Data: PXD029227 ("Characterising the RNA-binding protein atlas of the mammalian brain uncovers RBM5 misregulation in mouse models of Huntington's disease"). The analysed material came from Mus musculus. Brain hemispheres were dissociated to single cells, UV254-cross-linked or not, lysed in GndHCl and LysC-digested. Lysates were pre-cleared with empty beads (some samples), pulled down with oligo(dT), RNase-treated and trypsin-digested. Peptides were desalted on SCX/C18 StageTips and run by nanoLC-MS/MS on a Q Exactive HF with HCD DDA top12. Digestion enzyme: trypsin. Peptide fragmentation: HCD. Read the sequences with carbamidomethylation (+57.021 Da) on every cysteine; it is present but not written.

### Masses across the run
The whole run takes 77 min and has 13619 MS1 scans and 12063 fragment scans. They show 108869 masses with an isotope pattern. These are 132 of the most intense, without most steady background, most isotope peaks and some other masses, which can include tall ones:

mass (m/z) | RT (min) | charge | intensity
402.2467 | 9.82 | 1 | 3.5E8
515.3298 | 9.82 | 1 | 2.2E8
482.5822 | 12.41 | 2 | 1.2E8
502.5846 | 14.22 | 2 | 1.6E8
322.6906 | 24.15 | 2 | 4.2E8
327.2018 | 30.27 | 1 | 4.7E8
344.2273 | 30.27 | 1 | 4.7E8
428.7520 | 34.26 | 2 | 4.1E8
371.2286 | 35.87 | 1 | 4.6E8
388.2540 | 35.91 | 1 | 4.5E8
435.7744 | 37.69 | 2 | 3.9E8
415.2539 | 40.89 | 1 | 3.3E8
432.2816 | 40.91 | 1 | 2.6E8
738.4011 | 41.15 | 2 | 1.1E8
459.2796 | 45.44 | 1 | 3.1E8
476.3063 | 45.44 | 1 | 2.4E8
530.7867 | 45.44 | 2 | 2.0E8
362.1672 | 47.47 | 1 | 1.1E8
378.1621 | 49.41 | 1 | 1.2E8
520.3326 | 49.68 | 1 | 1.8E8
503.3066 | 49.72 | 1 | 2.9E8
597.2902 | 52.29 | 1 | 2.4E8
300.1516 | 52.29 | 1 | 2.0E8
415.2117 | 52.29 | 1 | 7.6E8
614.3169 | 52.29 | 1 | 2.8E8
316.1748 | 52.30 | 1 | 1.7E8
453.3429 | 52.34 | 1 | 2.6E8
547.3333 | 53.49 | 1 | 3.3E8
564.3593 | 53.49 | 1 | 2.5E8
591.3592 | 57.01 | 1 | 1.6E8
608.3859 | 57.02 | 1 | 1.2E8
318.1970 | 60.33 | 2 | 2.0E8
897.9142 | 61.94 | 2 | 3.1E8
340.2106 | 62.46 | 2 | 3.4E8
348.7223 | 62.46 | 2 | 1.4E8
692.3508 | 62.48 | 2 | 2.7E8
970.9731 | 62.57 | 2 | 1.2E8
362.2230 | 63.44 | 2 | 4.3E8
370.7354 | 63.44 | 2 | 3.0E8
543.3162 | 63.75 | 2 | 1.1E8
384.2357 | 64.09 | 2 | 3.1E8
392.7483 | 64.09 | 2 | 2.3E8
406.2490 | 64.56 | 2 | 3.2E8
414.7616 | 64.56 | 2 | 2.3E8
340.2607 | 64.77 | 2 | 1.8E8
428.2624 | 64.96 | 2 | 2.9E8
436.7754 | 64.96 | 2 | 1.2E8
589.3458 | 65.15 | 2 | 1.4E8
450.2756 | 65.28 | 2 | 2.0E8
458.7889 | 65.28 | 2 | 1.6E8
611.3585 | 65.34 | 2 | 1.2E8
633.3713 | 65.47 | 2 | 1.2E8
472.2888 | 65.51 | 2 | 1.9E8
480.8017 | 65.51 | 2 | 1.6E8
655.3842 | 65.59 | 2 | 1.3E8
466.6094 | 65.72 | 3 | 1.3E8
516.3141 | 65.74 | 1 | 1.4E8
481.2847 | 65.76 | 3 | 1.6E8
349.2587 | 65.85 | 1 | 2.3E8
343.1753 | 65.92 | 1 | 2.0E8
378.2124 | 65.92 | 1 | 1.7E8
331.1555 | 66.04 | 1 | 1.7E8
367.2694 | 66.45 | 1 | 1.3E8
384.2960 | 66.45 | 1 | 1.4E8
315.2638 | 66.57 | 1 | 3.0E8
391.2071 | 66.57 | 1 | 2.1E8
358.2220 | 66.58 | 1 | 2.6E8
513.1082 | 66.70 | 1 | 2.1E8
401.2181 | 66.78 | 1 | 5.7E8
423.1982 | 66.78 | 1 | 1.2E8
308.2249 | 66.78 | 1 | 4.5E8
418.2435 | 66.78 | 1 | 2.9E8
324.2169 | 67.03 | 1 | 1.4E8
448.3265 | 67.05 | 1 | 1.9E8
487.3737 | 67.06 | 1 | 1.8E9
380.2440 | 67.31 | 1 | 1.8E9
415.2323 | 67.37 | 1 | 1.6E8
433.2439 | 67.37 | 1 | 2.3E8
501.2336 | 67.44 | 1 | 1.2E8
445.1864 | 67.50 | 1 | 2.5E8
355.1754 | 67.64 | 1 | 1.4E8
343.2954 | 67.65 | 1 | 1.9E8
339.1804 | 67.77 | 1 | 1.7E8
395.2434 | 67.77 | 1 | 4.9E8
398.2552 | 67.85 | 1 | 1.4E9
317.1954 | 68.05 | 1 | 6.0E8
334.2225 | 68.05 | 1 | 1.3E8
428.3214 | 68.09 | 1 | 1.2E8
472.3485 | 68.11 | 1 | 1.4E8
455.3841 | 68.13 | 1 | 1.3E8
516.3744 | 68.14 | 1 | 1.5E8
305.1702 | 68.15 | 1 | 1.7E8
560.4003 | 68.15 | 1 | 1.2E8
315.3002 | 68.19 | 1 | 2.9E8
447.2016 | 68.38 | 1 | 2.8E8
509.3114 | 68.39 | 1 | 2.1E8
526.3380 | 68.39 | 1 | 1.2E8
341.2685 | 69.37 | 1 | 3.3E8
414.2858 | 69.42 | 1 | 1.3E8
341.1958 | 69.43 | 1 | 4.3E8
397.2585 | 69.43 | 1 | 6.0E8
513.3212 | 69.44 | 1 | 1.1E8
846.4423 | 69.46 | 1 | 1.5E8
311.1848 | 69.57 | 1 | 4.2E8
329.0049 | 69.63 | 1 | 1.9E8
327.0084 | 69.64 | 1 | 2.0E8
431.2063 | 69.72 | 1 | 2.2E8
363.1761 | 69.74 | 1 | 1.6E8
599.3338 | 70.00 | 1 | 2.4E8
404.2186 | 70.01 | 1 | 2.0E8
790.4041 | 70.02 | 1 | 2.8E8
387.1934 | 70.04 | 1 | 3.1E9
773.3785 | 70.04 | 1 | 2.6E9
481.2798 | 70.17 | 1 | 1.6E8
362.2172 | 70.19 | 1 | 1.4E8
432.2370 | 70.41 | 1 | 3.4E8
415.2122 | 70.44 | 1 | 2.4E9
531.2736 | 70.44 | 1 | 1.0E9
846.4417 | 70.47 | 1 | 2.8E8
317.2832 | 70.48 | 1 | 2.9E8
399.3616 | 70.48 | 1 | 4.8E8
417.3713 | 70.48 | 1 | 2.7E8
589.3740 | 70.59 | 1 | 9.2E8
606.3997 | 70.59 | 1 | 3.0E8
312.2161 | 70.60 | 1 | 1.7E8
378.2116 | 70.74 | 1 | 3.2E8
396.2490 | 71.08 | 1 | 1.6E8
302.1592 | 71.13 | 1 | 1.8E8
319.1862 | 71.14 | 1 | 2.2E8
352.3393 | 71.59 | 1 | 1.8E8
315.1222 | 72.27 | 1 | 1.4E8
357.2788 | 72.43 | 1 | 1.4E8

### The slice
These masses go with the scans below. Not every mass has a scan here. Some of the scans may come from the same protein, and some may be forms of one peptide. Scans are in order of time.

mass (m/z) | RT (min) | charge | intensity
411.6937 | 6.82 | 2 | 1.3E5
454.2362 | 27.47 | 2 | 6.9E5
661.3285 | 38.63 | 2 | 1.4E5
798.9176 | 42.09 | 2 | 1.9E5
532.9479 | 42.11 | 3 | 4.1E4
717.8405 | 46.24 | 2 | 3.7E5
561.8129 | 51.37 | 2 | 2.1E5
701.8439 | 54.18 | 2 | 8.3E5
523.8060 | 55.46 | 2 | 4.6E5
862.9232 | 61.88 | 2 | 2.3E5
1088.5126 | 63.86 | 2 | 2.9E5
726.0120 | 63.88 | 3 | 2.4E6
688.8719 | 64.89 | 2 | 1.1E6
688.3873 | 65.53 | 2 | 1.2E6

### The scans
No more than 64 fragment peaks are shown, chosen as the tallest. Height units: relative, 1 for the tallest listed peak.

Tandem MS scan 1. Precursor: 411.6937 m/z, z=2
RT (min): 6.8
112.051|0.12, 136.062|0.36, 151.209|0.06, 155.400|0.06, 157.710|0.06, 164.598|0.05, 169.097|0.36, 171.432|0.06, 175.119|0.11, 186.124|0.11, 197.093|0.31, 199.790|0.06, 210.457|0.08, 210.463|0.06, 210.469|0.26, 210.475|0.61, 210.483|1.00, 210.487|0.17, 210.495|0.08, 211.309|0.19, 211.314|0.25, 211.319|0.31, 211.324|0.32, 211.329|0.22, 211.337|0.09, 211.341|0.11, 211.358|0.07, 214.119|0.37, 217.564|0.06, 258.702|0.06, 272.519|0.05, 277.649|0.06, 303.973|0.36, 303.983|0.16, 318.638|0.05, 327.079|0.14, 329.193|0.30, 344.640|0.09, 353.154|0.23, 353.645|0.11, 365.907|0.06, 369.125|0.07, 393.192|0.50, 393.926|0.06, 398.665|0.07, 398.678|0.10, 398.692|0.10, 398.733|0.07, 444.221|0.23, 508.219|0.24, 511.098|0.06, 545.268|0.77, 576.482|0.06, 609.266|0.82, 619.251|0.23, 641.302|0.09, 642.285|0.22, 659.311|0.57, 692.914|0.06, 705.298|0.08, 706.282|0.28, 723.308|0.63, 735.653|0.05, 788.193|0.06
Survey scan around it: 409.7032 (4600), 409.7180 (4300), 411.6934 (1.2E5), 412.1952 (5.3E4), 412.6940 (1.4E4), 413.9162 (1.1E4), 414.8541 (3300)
Fragment annotation: 175.119 is y1, 393.192 is y3, 508.219 is y4, 609.266 is y5, 723.308 is y6, 214.119 is b2, 329.193 is y3-CH4SO, 444.221 is y4-CH4SO, 545.268 is y5-CH4SO, 659.311 is y6-CH4SO, 705.298 is y6-H2O, 706.282 is y6-NH3, 353.154 is y6-H2O++, 353.645 is y6-NH3++, 197.093 is b2-NH3, 186.124 is a2
Top candidate: VNTDAM[Oxidation]R [0.99]
Source protein: Neurofilament heavy polypeptide (Nefh, P19246)

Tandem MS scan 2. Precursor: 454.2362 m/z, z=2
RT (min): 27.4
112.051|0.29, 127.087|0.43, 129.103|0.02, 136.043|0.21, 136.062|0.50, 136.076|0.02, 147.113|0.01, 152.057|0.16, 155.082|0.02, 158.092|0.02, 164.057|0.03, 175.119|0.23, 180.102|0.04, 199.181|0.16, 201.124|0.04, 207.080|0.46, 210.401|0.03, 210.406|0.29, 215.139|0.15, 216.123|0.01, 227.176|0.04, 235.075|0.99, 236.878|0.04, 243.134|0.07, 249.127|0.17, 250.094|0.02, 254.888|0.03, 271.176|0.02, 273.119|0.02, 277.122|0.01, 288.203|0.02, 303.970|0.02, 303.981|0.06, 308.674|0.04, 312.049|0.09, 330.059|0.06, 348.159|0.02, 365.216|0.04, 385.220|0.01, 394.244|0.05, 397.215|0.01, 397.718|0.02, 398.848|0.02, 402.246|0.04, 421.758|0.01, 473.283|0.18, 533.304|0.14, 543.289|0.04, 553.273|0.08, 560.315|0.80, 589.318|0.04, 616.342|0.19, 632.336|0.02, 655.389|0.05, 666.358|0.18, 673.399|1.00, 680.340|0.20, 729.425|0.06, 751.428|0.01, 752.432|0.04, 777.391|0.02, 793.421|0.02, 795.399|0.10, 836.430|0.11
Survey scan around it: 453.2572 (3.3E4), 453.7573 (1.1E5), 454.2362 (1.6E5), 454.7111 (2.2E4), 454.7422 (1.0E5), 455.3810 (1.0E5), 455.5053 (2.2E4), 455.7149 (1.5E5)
Fragment annotation: 175.119 is y1, 288.203 is y2, 402.246 is y3, 473.283 is y4, 560.315 is y5, 673.399 is y6, 836.430 is y7, 235.075 is b2, 348.159 is b3, 158.092 is y1-NH3, 271.176 is y2-NH3, 385.220 is y3-NH3, 543.289 is y5-NH3, 655.389 is y6-H2O, 207.080 is a2, 201.124 is LS internal, 249.127 is M[Dioxidation]L-CO internal, 273.119 is SAN internal, 277.122 is M[Dioxidation]L internal
Top candidate: AM[Dioxidation]LSANIR [0.90]
Source protein: Clathrin heavy chain 1 (Cltc, Q68FD5)

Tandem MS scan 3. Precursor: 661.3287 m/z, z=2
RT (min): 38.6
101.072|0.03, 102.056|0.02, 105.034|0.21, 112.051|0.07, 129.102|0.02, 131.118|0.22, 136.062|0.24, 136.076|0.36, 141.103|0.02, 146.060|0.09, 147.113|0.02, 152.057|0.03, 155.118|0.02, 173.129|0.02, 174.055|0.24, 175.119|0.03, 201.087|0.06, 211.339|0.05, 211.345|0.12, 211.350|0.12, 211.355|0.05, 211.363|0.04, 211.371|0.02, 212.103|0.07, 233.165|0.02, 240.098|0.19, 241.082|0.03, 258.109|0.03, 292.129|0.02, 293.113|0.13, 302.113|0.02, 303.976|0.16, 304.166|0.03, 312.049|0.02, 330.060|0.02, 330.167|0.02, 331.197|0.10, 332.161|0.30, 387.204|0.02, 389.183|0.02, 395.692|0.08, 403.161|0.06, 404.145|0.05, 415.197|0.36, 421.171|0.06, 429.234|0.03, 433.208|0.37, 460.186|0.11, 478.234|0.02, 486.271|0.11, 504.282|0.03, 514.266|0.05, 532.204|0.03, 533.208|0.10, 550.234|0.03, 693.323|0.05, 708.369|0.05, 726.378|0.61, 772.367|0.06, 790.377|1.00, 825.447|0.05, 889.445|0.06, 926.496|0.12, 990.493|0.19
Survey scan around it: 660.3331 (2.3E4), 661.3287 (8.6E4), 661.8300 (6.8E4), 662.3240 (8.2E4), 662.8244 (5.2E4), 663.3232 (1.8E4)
Fragment annotation: 147.113 is y1, 331.197 is y3, 478.234 is y4, 693.323 is y6, 790.377 is y7, 395.692 is y7++, 889.445 is y8, 990.493 is y9, 332.161 is b2, 433.208 is b3, 129.102 is y1-H2O, 726.378 is y7-CH4SO, 772.367 is y7-H2O, 825.447 is y8-CH4SO, 926.496 is y9-CH4SO, 415.197 is b3-H2O, 514.266 is b4-H2O, 304.166 is a2, 460.186 is PTNM[Oxidation] internal
Top candidate: LW[Dioxidation]TVPTNM[Oxidation]PSK [0.85]; else none of these [0.15]
Source protein: Oligodendrocyte-myelin glycoprotein (Omg, Q63912)

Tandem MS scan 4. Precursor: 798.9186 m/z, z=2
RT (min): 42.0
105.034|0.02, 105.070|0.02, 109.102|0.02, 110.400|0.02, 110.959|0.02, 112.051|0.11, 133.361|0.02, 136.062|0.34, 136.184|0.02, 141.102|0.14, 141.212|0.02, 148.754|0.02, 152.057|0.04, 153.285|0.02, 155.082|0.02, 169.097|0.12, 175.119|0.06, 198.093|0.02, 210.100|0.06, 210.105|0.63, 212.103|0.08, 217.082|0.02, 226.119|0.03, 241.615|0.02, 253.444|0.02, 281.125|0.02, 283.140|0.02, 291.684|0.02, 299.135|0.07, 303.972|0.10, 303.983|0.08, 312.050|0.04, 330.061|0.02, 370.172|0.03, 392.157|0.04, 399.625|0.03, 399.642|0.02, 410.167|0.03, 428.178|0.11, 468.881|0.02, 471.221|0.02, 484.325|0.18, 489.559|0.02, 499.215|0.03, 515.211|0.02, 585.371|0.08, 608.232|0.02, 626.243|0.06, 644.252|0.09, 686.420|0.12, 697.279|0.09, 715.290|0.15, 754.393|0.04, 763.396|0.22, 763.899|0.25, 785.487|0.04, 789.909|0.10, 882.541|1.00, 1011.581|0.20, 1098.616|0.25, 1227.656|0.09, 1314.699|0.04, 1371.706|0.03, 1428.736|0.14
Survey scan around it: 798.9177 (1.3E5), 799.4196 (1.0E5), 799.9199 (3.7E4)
Fragment annotation: 175.119 is y1, 484.325 is y4, 585.371 is y5, 686.420 is y6, 785.487 is y7, 882.541 is y8, 1011.581 is y9, 1098.616 is y10, 1227.656 is y11, 1314.699 is y12, 1371.706 is y13, 1428.736 is y14, 763.396 is y15++, 169.097 is b2, 226.119 is b3, 283.140 is b4, 370.172 is b5, 499.215 is b6, 715.290 is b8, 754.393 is y15-H2O++, 697.279 is b8-H2O, 141.102 is a2, 471.221 is a6, 789.909 is p-H2O++, 155.082 is PG internal, 212.103 is PGG internal, 217.082 is SE internal, 299.135 is PGGS internal, 428.178 is PGGSE internal, 515.211 is PGGSES internal, 763.899 is y15++ 13C
Top candidate: APGGSESEPVTTPVLR [0.99]
Source protein: Junctophilin-4 (Jph4, Q80WT0)

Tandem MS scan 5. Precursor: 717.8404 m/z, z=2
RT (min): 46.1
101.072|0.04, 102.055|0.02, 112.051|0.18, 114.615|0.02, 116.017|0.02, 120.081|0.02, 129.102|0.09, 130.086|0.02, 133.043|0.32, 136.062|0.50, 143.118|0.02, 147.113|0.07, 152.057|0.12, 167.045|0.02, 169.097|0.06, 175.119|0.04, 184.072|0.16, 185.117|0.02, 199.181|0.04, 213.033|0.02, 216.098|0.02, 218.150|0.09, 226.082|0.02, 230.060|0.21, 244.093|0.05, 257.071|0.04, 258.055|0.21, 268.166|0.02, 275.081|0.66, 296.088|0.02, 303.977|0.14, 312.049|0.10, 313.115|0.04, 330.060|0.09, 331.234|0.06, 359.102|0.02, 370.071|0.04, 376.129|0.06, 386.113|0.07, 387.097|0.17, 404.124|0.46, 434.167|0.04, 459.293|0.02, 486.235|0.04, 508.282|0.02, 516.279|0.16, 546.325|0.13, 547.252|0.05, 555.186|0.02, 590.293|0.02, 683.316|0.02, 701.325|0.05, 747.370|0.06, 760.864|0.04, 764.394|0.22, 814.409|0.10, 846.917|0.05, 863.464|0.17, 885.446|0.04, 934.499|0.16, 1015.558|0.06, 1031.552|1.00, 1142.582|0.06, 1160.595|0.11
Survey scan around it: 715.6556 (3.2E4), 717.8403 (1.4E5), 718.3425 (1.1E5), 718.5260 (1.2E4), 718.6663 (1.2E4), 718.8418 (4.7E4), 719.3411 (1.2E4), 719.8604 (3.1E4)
Fragment annotation: 147.113 is y1, 218.150 is y2, 331.234 is y3, 459.293 is y4, 546.325 is y5, 764.394 is y6, 863.464 is y7, 934.499 is y8, 1031.552 is y9, 516.279 is y9++, 1160.595 is y10, 275.081 is b2, 404.124 is b3, 129.102 is y1-H2O, 130.086 is y1-NH3, 747.370 is y6-NH3, 1142.582 is y10-H2O, 257.071 is b2-H2O, 258.055 is b2-NH3, 386.113 is b3-H2O, 387.097 is b3-NH3, 555.186 is b5-NH3, 133.043 is a1, 376.129 is a3, 169.097 is PA internal, 216.098 is SQ internal, 226.082 is NE-H2O internal, 244.093 is NE internal, 268.166 is PAV internal, 434.167 is W[Dioxidation]SQ internal, 486.235 is PAVW[Dioxidation] internal, 547.252 is W[Dioxidation]SQL internal, 701.325 is PAVW[Dioxidation]SQ internal, 101.072 is imm. Q, 102.055 is imm. E
Top candidate: CNEPAVW[Dioxidation]SQLAK [0.90]
Source protein: Clathrin heavy chain 1 (Cltc, Q68FD5)

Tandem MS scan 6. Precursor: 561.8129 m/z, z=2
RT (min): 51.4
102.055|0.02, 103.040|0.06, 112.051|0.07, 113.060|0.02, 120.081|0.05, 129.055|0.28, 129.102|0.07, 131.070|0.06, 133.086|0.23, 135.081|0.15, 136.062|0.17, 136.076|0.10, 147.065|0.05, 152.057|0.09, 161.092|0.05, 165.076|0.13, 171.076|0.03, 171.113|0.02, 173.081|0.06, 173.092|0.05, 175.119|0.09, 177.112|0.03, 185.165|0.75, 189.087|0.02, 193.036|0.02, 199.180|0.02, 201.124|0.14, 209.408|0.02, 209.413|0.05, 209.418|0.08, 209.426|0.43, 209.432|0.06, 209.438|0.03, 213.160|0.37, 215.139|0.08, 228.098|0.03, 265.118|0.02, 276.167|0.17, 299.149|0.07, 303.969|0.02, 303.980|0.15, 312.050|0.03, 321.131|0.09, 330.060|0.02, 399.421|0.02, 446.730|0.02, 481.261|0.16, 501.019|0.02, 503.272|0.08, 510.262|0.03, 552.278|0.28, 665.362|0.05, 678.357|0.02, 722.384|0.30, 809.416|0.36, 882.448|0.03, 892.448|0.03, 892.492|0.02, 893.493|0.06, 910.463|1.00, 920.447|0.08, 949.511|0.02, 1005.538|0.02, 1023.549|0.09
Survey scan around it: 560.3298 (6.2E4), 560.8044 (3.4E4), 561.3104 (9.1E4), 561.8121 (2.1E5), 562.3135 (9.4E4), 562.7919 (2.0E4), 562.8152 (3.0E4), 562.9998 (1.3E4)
Fragment annotation: 175.119 is y1, 276.167 is y2, 552.278 is y4, 665.362 is y5, 722.384 is y6, 809.416 is y7, 910.463 is y8, 1023.549 is y9, 213.160 is b2, 892.448 is y8-H2O, 446.730 is y8-H2O++, 1005.538 is y9-H2O, 503.272 is y9-H2O++, 185.165 is a2, 161.092 is TS-CO internal, 171.076 is TS-H2O internal, 171.113 is GI internal, 189.087 is TS internal, 215.139 is LT internal, 102.055 is imm. E, 120.081 is imm. F
Top candidate: VLTSGIFETR [0.99]
Source protein: Guanine nucleotide-binding protein G(olf) subunit alpha (Gnal, Q8CGK7)

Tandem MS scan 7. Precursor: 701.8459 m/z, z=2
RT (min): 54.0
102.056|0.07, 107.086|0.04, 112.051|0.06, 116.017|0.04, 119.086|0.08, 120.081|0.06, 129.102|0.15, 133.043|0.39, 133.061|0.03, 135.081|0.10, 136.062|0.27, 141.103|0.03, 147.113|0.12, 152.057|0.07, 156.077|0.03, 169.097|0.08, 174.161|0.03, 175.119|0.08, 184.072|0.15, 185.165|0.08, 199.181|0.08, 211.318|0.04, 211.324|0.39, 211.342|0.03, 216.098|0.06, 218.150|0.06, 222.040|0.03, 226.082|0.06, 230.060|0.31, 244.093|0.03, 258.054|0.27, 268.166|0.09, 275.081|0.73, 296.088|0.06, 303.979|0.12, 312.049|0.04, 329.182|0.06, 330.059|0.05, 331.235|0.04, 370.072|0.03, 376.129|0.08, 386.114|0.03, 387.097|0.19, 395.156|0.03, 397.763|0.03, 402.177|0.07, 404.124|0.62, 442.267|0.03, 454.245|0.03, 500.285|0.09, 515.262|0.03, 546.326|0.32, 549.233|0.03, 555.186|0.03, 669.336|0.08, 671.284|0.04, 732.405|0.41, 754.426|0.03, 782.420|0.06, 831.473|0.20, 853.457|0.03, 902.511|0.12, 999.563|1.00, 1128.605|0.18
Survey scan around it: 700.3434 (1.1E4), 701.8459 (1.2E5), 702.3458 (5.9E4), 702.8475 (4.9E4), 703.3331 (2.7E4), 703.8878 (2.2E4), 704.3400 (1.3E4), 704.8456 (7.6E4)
Compared with scan 5, this peptide measures about 31.99 Da lighter. Recurring here: that scan's b2, b3, y1, y2, y3 and y5. Shifted by that mass, divided by the ion's charge: that scan's y6 to 732.405, y7 to 831.473, y8 to 902.511, y9 to 999.563, y9++ to 500.285.
Fragment annotation: 147.113 is y1, 218.150 is y2, 331.235 is y3, 546.326 is y5, 732.405 is y6, 831.473 is y7, 902.511 is y8, 999.563 is y9, 500.285 is y9++, 1128.605 is y10, 275.081 is b2, 404.124 is b3, 671.284 is b6, 129.102 is y1-H2O, 442.267 is y4-NH3, 258.054 is b2-NH3, 386.114 is b3-H2O, 387.097 is b3-NH3, 555.186 is b5-NH3, 133.043 is a1, 376.129 is a3, 141.103 is PA-CO internal, 169.097 is PA internal, 216.098 is SQ internal, 226.082 is NE-H2O internal, 244.093 is NE internal, 268.166 is PAV internal, 329.182 is SQL internal, 402.177 is WSQ internal, 454.245 is PAVW internal, 515.262 is WSQL internal, 669.336 is PAVWSQ internal, 102.056 is imm. E
Top candidate: CNEPAVWSQLAK [0.99]
Source protein: Clathrin heavy chain 1 (Cltc, Q68FD5)

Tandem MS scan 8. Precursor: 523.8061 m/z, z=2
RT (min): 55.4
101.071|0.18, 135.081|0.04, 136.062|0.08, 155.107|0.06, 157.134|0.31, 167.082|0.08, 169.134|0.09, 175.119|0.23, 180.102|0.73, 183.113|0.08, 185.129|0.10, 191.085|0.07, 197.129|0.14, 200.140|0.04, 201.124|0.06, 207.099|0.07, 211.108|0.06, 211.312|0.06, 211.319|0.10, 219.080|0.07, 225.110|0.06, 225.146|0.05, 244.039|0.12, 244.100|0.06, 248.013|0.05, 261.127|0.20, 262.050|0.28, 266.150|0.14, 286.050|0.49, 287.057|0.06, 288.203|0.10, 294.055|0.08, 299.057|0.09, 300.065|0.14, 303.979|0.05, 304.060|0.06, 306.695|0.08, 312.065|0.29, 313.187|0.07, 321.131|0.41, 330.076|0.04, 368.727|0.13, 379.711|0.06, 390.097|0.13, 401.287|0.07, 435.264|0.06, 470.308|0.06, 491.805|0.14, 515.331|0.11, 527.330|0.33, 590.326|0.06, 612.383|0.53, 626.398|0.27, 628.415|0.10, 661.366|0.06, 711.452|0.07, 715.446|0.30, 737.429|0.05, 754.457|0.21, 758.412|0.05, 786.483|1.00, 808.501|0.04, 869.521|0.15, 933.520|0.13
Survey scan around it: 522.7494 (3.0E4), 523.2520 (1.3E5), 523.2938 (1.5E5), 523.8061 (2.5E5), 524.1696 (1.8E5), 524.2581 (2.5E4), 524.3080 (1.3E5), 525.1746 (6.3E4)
Fragment annotation: 175.119 is y1, 288.203 is y2, 401.287 is y3, 515.331 is y4, 628.415 is y5, 715.446 is y6, 786.483 is y7, 933.520 is y8, 261.127 is b2, 869.521 is y8-CH4SO, 197.129 is b2-CH4SO, 491.805 is p-CH4SO++
Top candidate: IM[Oxidation]ASLNLLR [0.99]
Source protein: Glomulin (Glmn, Q8BZM1)

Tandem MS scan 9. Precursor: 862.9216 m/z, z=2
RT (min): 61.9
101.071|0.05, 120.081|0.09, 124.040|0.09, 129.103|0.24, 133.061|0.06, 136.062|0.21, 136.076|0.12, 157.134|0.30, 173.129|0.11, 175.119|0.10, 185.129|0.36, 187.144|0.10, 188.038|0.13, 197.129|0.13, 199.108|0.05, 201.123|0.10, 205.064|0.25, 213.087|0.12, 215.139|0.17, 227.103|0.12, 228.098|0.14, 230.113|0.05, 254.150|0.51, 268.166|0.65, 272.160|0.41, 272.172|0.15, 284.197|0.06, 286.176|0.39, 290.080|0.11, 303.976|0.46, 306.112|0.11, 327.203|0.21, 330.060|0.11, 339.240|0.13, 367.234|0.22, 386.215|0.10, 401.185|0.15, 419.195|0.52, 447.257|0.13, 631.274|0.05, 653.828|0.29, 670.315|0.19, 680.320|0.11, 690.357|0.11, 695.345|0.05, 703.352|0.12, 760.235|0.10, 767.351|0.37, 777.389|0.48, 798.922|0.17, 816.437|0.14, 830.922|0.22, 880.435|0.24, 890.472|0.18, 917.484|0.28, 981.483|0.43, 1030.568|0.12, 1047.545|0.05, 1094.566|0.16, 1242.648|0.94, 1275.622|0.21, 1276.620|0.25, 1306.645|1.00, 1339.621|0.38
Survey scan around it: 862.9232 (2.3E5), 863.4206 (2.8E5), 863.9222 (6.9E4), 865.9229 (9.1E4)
Fragment annotation: 175.119 is y1, 272.172 is y2, 386.215 is y3, 680.320 is y5, 767.351 is y6, 880.435 is y7, 981.483 is y8, 1094.566 is y9, 1306.645 is y11, 653.828 is y11++, 215.139 is b2, 272.160 is b3, 419.195 is b4, 631.274 is b6, 1339.621 is b12, 703.352 is y6-CH4SO, 816.437 is y7-CH4SO, 917.484 is y8-CH4SO, 1030.568 is y9-CH4SO, 1242.648 is y11-CH4SO, 197.129 is b2-H2O, 254.150 is b3-H2O, 401.185 is b4-H2O, 1275.622 is b12-CH4SO, 187.144 is a2, 830.922 is p-CH4SO++, 306.112 is TGM[Oxidation] internal, 120.081 is imm. F, 1276.620 is b12-CH4SO 13C
Top candidate: LTGM[Oxidation]PDLTLSFM[Oxidation]NPR [0.99]
Source protein: AP-3 complex subunit mu-2 (Ap3m2, Q8R2R9)

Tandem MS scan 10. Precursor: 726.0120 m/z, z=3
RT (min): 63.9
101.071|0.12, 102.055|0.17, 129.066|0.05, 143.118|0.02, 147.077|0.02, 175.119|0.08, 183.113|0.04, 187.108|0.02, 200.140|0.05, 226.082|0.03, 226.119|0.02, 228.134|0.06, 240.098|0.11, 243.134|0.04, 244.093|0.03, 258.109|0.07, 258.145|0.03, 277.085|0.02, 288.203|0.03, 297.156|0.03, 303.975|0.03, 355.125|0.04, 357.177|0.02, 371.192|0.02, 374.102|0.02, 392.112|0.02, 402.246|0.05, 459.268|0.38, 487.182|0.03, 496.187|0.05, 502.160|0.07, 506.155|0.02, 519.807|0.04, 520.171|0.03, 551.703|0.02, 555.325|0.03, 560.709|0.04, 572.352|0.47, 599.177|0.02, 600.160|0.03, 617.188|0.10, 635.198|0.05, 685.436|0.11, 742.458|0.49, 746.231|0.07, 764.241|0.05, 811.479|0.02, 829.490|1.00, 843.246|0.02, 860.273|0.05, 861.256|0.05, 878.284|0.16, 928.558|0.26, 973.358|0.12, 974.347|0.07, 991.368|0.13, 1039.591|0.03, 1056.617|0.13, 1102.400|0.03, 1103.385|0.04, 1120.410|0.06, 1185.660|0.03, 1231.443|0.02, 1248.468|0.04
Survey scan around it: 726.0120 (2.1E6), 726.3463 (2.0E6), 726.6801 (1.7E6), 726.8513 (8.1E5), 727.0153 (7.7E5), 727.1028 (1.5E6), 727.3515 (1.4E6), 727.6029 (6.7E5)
Fragment annotation: 175.119 is y1, 288.203 is y2, 402.246 is y3, 459.268 is y4, 572.352 is y5, 685.436 is y6, 742.458 is y7, 829.490 is y8, 928.558 is y9, 1056.617 is y10, 1185.660 is y11, 244.093 is b2, 520.171 is b4, 635.198 is b5, 764.241 is b6, 878.284 is b7, 991.368 is b8, 1120.410 is b9, 1248.468 is b10, 555.325 is y5-NH3, 811.479 is y8-H2O, 1039.591 is y10-NH3, 519.807 is y10-H2O++, 226.082 is b2-H2O, 355.125 is b3-H2O, 502.160 is b4-H2O, 617.188 is b5-H2O, 746.231 is b6-H2O, 860.273 is b7-H2O, 861.256 is b7-NH3, 973.358 is b8-H2O, 974.347 is b8-NH3, 1102.400 is b9-H2O, 1103.385 is b9-NH3, 1231.443 is b10-NH3, 102.055 is a1, 187.108 is VS internal, 200.140 is NL-CO internal, 228.134 is NL internal, 240.098 is EQ-H2O internal, 243.134 is LE internal, 258.109 is EQ internal, 258.145 is SGI internal, 277.085 is EM[Oxidation] internal, 357.177 is ENL internal, 371.192 is LEQ internal, 374.102 is EM[Oxidation]D-H2O internal, 392.112 is EM[Oxidation]D internal, 506.155 is NEM[Oxidation]D internal, 101.071 is imm. Q
Top candidate: ENEM[Oxidation]DENLEQVSGIIGNLR [0.99]
Source protein: Synaptosomal-associated protein 25 (Snap25, P60879)

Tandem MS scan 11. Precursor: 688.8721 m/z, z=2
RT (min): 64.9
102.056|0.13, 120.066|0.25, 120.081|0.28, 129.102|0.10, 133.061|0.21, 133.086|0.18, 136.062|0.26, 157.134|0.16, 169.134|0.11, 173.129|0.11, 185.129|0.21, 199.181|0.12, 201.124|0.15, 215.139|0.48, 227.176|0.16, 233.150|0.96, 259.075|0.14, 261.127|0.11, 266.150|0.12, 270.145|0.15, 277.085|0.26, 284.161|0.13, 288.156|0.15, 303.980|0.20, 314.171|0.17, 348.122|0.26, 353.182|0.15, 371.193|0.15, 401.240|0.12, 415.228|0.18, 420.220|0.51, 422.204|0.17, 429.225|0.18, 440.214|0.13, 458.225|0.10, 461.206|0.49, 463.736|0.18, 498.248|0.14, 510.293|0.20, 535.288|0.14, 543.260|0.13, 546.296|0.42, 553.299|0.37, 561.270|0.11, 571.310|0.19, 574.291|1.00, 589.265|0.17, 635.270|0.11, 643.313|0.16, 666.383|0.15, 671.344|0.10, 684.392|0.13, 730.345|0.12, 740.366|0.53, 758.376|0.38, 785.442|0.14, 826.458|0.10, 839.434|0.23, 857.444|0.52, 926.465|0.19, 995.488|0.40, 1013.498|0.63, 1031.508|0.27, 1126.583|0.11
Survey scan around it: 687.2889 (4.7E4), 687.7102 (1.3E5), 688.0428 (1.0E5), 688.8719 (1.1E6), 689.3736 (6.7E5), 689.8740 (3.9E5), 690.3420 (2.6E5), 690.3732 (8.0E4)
Fragment annotation: 120.066 is y1, 233.150 is y2, 185.129 is b2, 314.171 is b3, 461.206 is b4, 574.291 is b5, 671.344 is b6, 758.376 is b7, 857.444 is b8, 1031.508 is b10, 102.056 is y1-H2O, 215.139 is y2-H2O, 785.442 is y8-H2O, 510.293 is b5-CH4SO, 740.366 is b7-H2O, 839.434 is b8-H2O, 926.465 is b9-H2O, 1013.498 is b10-H2O, 1126.583 is b11-H2O, 157.134 is a2, 546.296 is a5, 173.129 is SI-CO internal, 199.181 is IL-CO internal, 201.124 is SI internal, 227.176 is IL internal, 259.075 is EM[Oxidation]-H2O internal, 261.127 is M[Oxidation]L internal, 266.150 is PSV-H2O internal, 270.145 is SSI-H2O internal, 277.085 is EM[Oxidation] internal, 284.161 is PSV internal, 288.156 is SSI internal, 348.122 is AEM[Oxidation] internal, 371.193 is PSVS internal, 401.240 is SSIL internal, 458.225 is PSVSS internal, 571.310 is PSVSSI internal
Top candidate: LAEM[Oxidation]LPSVSSILT [0.99]
Source protein: Geranylgeranyl transferase type-2 subunit alpha (Rabggta, Q9JHK4)

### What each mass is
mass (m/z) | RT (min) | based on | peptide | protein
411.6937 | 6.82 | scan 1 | VNTDAM[Oxidation]R | Nefh
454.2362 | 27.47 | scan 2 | AM[Dioxidation]LSANIR | Cltc
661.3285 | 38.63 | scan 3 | LW[Dioxidation]TVPTNM[Oxidation]PSK | Omg
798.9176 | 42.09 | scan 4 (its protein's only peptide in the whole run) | APGGSESEPVTTPVLR | Jph4 (rests on one peptide)
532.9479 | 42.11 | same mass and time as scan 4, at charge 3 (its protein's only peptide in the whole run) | APGGSESEPVTTPVLR | Jph4 (rests on one peptide)
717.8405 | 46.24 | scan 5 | CNEPAVW[Dioxidation]SQLAK | Cltc
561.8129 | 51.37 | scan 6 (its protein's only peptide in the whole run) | VLTSGIFETR | Gnal (rests on one peptide)
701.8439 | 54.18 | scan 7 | CNEPAVWSQLAK | Cltc
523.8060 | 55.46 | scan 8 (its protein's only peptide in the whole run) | IM[Oxidation]ASLNLLR | Glmn (rests on one peptide)
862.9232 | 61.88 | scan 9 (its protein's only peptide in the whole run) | LTGM[Oxidation]PDLTLSFM[Oxidation]NPR | Ap3m2 (rests on one peptide)
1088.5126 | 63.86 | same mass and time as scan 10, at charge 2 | ENEM[Oxidation]DENLEQVSGIIGNLR | Snap25
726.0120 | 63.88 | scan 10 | ENEM[Oxidation]DENLEQVSGIIGNLR | Snap25
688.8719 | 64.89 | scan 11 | LAEM[Oxidation]LPSVSSILT | Rabggta
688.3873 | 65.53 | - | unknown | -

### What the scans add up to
- Scans 2, 5 and 7: 2 peptides of Clathrin heavy chain 1 (Cltc, Q68FD5). These scans cover residues 669-676 and 1102-1113 of its 1675 residues.